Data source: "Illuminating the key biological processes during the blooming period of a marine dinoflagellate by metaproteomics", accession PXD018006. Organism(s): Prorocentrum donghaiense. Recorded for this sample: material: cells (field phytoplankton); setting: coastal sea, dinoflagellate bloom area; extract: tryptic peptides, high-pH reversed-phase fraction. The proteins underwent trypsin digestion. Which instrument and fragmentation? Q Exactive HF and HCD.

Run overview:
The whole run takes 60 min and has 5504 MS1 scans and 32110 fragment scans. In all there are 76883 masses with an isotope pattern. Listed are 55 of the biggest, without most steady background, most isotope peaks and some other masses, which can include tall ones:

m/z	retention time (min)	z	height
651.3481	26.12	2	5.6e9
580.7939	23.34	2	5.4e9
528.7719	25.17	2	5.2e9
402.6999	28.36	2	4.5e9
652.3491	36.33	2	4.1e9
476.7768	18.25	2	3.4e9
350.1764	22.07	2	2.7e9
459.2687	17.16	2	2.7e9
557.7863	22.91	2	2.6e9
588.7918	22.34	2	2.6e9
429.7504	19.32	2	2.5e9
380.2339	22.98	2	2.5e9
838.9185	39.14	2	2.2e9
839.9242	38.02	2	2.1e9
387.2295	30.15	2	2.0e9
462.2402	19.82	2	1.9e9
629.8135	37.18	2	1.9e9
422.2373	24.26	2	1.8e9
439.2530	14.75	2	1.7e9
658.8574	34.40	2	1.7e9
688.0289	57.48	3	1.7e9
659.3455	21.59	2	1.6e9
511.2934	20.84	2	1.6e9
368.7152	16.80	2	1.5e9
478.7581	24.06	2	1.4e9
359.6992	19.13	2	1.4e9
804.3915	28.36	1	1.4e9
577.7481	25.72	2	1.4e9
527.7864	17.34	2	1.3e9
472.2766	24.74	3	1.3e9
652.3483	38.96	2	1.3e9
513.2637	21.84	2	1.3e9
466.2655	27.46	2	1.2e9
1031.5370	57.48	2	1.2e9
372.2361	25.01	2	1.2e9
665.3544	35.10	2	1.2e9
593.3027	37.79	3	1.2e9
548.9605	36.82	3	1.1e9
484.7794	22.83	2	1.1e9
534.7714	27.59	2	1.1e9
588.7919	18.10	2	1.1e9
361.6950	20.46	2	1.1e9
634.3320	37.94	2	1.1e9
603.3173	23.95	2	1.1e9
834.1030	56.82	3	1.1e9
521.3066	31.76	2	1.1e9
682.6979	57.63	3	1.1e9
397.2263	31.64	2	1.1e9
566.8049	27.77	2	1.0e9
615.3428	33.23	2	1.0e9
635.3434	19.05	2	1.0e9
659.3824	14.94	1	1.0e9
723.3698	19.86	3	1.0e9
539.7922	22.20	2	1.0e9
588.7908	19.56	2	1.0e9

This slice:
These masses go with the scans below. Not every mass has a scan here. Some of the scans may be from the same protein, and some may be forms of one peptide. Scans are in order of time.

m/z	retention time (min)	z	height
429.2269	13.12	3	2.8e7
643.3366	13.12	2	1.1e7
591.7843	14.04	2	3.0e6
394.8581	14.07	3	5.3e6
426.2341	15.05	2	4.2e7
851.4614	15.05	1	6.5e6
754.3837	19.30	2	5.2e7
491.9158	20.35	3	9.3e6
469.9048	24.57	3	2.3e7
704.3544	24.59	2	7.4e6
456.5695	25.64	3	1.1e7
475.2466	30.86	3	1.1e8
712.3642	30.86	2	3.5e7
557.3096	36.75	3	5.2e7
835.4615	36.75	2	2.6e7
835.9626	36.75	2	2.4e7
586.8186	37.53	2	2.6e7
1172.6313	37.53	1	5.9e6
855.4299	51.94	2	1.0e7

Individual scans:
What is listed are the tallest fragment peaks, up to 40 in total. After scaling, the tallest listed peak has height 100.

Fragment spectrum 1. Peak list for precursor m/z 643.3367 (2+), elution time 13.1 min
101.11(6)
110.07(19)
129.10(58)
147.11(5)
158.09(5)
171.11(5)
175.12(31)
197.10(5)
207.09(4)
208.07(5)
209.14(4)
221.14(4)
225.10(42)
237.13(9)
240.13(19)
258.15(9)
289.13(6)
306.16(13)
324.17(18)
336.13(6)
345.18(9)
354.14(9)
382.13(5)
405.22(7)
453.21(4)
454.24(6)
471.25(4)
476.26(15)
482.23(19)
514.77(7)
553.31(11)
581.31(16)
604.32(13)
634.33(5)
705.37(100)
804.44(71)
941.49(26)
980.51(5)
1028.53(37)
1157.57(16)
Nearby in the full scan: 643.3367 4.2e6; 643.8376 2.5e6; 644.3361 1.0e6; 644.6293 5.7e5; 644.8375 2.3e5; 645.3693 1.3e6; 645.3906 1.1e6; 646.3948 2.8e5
Peptide candidates: {"KESHVTQAVMR": "99%"}
Peaks accounted for:
101.11	a1
110.07	immonium H
158.09	y1-NH3
171.11	internal AV
175.12	y1
197.10	internal SH-CO
207.09	internal SH-H2O
209.14	internal HV-CO
225.10	internal SH
237.13	internal HV
240.13	b2-H2O
258.15	b2
289.13	y2-NH3
306.16	y2
324.17	internal SHV
336.13	internal ESH-H2O
345.18	b3
354.14	internal ESH
405.22	y3
453.21	internal ESHV
454.24	a4
471.25	y8++
476.26	y4
482.23	b4
514.77	y9++
553.31	a5
581.31	b5
604.32	y5
634.33	precursor-H2O++
705.37	y6
804.44	y7
941.49	y8
980.51	b9
1028.53	y9
1157.57	y10

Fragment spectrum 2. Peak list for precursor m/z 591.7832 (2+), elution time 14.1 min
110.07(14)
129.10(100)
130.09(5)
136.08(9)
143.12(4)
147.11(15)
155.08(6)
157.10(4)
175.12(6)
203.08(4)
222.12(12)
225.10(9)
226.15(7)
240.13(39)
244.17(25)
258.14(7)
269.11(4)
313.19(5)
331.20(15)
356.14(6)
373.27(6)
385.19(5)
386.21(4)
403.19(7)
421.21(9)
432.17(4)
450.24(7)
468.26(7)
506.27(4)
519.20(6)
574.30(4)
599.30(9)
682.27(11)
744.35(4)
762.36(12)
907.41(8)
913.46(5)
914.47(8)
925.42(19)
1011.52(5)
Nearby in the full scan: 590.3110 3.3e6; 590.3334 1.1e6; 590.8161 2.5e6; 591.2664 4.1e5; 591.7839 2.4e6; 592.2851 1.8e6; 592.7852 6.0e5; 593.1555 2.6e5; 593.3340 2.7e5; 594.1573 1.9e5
Peptide candidates: {"EKYYMHSPK": "99%"}
Peaks accounted for:
110.07	immonium H
129.10	y1-H2O
130.09	y1-NH3
136.08	immonium Y
147.11	y1
225.10	internal HS
226.15	y2-H2O
240.13	b2-H2O
244.17	y2
258.14	b2
269.11	internal MH
313.19	y3-H2O
331.20	y3
356.14	internal MHS
403.19	b3-H2O
421.21	b3
432.17	internal YMH
450.24	y4-H2O
468.26	y4
519.20	internal YMHS
599.30	y5
744.35	y6-H2O
762.36	y6
907.41	y7-H2O
925.42	y7

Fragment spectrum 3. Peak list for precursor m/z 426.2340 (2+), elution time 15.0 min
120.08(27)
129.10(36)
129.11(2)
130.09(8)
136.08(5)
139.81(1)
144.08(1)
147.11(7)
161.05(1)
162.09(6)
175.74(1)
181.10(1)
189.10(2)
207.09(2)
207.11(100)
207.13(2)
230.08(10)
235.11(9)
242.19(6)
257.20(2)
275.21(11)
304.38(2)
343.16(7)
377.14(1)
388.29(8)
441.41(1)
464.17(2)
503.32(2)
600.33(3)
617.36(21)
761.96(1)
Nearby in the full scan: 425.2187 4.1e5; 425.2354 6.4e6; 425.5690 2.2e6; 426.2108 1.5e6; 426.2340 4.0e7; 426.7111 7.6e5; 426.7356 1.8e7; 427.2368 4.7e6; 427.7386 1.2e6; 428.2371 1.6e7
Peptide candidates: {"SFNDLKK": "90%"}
Peaks accounted for:
120.08	immonium F
129.10	y1-H2O
130.09	y1-NH3
147.11	y1
207.11	a2
230.08	internal ND
235.11	b2
242.19	internal LK
257.20	y2-H2O
275.21	y2
343.16	internal NDL
388.29	y3
464.17	b4
503.32	y4
600.33	y5-NH3
617.36	y5

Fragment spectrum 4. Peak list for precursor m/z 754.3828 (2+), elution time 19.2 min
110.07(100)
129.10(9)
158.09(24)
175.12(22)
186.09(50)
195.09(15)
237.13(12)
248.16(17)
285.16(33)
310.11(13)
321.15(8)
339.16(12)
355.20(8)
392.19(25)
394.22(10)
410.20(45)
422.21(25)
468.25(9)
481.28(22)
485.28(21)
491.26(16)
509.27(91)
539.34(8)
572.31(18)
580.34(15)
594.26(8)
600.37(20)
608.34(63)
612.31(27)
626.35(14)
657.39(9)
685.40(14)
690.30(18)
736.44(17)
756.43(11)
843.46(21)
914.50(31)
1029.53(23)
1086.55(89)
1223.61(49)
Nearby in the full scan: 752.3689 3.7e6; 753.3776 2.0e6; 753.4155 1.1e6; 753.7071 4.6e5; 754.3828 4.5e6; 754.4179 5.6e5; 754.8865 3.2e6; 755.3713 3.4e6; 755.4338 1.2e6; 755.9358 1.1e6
Peptide candidates: {"NAVHGDASALSPGGVR": "99%"}
Peaks accounted for:
110.07	immonium H
158.09	a2
175.12	y1
186.09	b2
195.09	internal HG
237.13	internal VH
285.16	b3
310.11	internal HGD
355.20	internal LSPG
394.22	a4
422.21	b4
468.25	y5-NH3
485.28	y5
572.31	y6
594.26	b6
612.31	y13++
685.40	y7
756.43	y8
843.46	y9
914.50	y10
1029.53	y11
1086.55	y12
1223.61	y13

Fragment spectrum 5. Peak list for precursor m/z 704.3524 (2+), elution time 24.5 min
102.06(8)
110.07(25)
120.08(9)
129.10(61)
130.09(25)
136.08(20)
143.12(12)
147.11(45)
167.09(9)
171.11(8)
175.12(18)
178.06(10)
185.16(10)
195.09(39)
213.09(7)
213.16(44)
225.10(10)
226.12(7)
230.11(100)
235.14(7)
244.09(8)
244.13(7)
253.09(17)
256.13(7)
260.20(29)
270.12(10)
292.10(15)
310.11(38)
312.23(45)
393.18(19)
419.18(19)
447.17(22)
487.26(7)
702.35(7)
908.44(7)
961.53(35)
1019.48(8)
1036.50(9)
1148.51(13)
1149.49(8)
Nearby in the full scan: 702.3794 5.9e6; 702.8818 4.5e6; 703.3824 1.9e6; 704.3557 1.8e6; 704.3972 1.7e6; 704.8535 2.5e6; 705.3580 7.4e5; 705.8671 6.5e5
Peptide candidates: {"GHDHPFTLNELK": "99%"}
Peaks accounted for:
102.06	immonium E
110.07	immonium H
120.08	immonium F
129.10	y1-H2O
130.09	y1-NH3
147.11	y1
167.09	a2
195.09	b2
260.20	y2
292.10	b3-H2O
310.11	b3
419.18	a4
447.17	b4
702.35	internal PFTLNE
961.53	y8
1148.51	b10

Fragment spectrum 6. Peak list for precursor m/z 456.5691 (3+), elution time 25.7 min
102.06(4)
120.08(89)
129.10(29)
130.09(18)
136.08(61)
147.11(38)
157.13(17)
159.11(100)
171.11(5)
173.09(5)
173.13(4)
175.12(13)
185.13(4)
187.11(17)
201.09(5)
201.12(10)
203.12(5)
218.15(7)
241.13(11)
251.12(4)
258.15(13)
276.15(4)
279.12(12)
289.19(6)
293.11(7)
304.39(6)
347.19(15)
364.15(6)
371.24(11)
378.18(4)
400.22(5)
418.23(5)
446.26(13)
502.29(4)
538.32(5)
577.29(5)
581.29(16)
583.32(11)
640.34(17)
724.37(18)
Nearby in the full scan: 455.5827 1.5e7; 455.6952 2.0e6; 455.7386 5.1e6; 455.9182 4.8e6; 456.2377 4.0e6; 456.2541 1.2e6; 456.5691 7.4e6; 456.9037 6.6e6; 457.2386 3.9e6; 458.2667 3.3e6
Peptide candidates: {"TRLPDGFYEAAK": "99%"}
Peaks accounted for:
102.06	immonium E
120.08	immonium F
129.10	y1-H2O
130.09	y1-NH3
136.08	immonium Y
147.11	y1
173.09	internal EA-CO
201.09	internal EA
201.12	y2-NH3
218.15	y2
241.13	b2-NH3
258.15	b2
289.19	y3
293.11	internal YE
364.15	internal YEA
371.24	b3
400.22	y4-H2O
418.23	y4
581.29	y5
583.32	b5
640.34	b6

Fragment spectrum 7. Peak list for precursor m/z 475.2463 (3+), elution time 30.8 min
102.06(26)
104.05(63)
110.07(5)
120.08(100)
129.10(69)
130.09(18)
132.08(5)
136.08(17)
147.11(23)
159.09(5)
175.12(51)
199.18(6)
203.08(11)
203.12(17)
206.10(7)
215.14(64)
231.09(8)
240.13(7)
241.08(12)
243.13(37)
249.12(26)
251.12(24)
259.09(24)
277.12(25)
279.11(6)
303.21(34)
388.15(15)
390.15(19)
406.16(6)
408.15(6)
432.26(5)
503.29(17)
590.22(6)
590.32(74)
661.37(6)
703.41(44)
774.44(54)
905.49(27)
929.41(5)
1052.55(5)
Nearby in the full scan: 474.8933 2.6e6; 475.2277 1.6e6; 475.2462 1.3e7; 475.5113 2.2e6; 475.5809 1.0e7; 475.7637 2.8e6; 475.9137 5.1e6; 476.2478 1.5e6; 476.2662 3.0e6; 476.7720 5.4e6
Peptide candidates: {"IEEFMALSAEKR": "99%"}
Peaks accounted for:
102.06	immonium E
104.05	immonium M
120.08	immonium F
175.12	y1
203.08	internal MA
215.14	a2
241.08	internal EE-H2O
243.13	b2
249.12	internal EF-CO
251.12	internal FM-CO
259.09	internal EE
277.12	internal EF
279.11	internal FM
303.21	y2
388.15	internal EEF-H2O
390.15	internal EFM-H2O
406.16	internal EEF
408.15	internal EFM
432.26	y3
503.29	y4
590.32	y5
703.41	y6
774.44	y7
905.49	y8
1052.55	y9

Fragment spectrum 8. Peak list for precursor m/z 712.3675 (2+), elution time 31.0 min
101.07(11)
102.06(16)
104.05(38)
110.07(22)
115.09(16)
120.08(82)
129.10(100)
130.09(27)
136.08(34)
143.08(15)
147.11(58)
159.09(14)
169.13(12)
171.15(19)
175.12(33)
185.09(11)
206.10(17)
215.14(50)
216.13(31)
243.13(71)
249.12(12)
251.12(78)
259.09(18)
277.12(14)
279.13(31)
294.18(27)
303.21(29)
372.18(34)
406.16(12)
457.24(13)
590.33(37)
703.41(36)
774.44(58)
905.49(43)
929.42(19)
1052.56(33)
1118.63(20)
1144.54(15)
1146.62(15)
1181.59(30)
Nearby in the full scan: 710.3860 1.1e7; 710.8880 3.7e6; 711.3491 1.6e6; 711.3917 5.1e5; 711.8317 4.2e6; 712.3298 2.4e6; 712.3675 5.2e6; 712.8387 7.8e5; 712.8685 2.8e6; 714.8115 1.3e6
The same neutral mass as scan 7, at another charge and at about the same time. Shared peaks include scan 7's b2, y1, y2, y5, y6, y7, y8 and y9.
Peptide candidates: {"IEEFMALSAEKR": "99%"}
Peaks accounted for:
102.06	immonium E
104.05	immonium M
120.08	immonium F
175.12	y1
215.14	a2
243.13	b2
249.12	internal EF-CO
259.09	internal EE
277.12	internal EF
303.21	y2
372.18	b3
406.16	internal EEF
590.33	y5
703.41	y6
774.44	y7
905.49	y8
1052.56	y9
1181.59	y10

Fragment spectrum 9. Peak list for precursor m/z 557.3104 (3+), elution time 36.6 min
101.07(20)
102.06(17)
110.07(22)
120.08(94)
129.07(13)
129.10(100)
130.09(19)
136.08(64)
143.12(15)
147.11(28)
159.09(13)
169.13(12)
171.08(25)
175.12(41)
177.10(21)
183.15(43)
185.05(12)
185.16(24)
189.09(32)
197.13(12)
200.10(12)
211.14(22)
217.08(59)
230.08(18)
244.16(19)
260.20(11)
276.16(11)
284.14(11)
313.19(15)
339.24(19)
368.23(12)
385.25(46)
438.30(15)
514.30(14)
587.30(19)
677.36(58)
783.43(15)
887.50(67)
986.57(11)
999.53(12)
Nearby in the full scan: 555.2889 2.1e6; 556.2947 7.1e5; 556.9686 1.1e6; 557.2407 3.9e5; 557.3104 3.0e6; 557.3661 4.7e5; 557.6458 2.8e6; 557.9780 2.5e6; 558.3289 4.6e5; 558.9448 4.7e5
Peptide candidates: {"TDEPLKVPIYEPLR": "99%"}
Peaks accounted for:
102.06	immonium E
136.08	immonium Y
175.12	y1
189.09	a2
217.08	b2
339.24	internal PLK
368.23	y3-NH3
385.25	y3
438.30	internal PLKV
514.30	y4
677.36	y5
783.43	b7
887.50	y7
986.57	y8

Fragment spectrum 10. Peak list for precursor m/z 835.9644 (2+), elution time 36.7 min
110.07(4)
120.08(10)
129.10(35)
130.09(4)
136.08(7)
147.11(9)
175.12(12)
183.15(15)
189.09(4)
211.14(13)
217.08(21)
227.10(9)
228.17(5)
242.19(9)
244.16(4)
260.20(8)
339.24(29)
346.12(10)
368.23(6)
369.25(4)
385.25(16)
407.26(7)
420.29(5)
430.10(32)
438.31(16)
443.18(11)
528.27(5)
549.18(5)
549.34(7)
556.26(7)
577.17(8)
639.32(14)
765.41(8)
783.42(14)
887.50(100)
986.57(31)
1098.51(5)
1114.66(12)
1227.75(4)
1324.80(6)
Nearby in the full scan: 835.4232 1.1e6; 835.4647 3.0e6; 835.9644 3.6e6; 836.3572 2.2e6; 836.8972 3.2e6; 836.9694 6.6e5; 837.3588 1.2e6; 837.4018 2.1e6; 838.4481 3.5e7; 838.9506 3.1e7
Peptide candidates: {"TDEPLKVPIYEPLR picked at isotope +1": "99%"}
Peaks accounted for:
136.08	immonium Y
175.12	y1
183.15	internal PL-CO
189.09	a2
211.14	internal PL
217.08	b2
227.10	internal EP
228.17	internal KV
242.19	internal LK
339.24	internal PLK
346.12	b3
368.23	y3-NH3
385.25	y3
438.31	internal PLKV
443.18	b4
528.27	a5
556.26	b5
765.41	b7-H2O
783.42	b7
887.50	y7
986.57	y8
1114.66	y9
1227.75	y10
1324.80	y11

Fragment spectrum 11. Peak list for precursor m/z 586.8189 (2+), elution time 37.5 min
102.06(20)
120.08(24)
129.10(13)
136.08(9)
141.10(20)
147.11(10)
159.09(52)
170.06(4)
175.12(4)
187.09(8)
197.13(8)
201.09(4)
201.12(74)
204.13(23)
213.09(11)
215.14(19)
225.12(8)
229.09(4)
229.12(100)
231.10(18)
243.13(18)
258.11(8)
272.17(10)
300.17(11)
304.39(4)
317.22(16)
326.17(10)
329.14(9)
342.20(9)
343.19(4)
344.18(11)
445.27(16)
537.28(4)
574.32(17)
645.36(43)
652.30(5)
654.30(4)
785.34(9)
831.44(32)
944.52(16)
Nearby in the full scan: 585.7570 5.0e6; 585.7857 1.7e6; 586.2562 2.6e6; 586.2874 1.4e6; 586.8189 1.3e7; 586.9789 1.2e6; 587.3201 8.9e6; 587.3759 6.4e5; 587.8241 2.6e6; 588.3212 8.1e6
Peptide candidates: {"VELWAEGALGK": "99%"}
Peaks accounted for:
102.06	immonium E
129.10	y1-H2O
147.11	y1
159.09	immonium W
201.09	internal AE
201.12	a2
204.13	y2
215.14	internal EL-CO
225.12	internal EL-H2O
229.12	b2
243.13	internal EL
272.17	internal LW-CO
300.17	internal LW
317.22	y3
329.14	internal AEGA
342.20	b3
445.27	y5
574.32	y6
645.36	y7
831.44	y8
944.52	y9

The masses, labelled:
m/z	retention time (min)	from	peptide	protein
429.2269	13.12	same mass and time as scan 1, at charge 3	KESHVTQAVMR	a variant or close relative of RING-type E3 ubiquitin transferase (A0ABN9T7Y9)
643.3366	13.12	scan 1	KESHVTQAVMR	a variant or close relative of RING-type E3 ubiquitin transferase (A0ABN9T7Y9)
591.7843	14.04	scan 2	EKYYMHSPK	Uncharacterized protein (A0ABN9QKM5)
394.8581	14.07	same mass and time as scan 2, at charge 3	EKYYMHSPK	Uncharacterized protein (A0ABN9QKM5)
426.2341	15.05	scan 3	SFNDLKK	Uncharacterized protein (A0ABN9UCZ9)
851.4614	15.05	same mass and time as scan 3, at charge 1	SFNDLKK	Uncharacterized protein (A0ABN9UCZ9)
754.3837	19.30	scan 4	NAVHGDASALSPGGVR	Serine hydroxymethyltransferase (A0ABN9RD96)
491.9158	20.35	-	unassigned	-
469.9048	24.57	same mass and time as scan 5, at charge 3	GHDHPFTLNELK	Uncharacterized protein (A0ABN9QKM5)
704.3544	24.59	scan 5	GHDHPFTLNELK	Uncharacterized protein (A0ABN9QKM5)
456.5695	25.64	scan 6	TRLPDGFYEAAK	Serine hydroxymethyltransferase (A0ABN9RD96)
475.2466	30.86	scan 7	IEEFMALSAEKR	Uncharacterized protein (A0ABN9UCZ9)
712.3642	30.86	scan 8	IEEFMALSAEKR	Uncharacterized protein (A0ABN9UCZ9)
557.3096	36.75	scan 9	TDEPLKVPIYEPLR	Uncharacterized protein (A0ABN9QKM5)
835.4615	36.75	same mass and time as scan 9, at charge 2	TDEPLKVPIYEPLR	Uncharacterized protein (A0ABN9QKM5)
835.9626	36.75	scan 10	TDEPLKVPIYEPLR picked at isotope +1	Uncharacterized protein (A0ABN9QKM5)
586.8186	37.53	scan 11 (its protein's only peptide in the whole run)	VELWAEGALGK	NADH:ubiquinone oxidoreductase intermediate-associated protein 30 domain-containing protein (A0ABN9PNT2) (rests on one peptide)
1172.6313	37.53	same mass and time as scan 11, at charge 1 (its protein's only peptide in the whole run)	VELWAEGALGK	NADH:ubiquinone oxidoreductase intermediate-associated protein 30 domain-containing protein (A0ABN9PNT2) (rests on one peptide)
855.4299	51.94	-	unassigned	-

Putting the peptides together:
- Scans 2, 5, 9 and 10: 3 peptides of Uncharacterized protein (PCOR1329_LOCUS11967, A0ABN9QKM5, Prorocentrum cordatum). These scans cover residues 90-98, 129-140 and 175-188 of its 191 residues.
- Scans 3, 7 and 8: 2 peptides of Uncharacterized protein (PCOR1329_LOCUS47483, A0ABN9UCZ9, Prorocentrum cordatum). These scans cover residues 96-102 and 127-138 of its 204 residues.
- Scans 4 and 6: 2 peptides of Serine hydroxymethyltransferase (PCOR1329_LOCUS19714, A0ABN9RD96, Prorocentrum cordatum). These scans cover residues 41-52 and 495-510 of its 583 residues.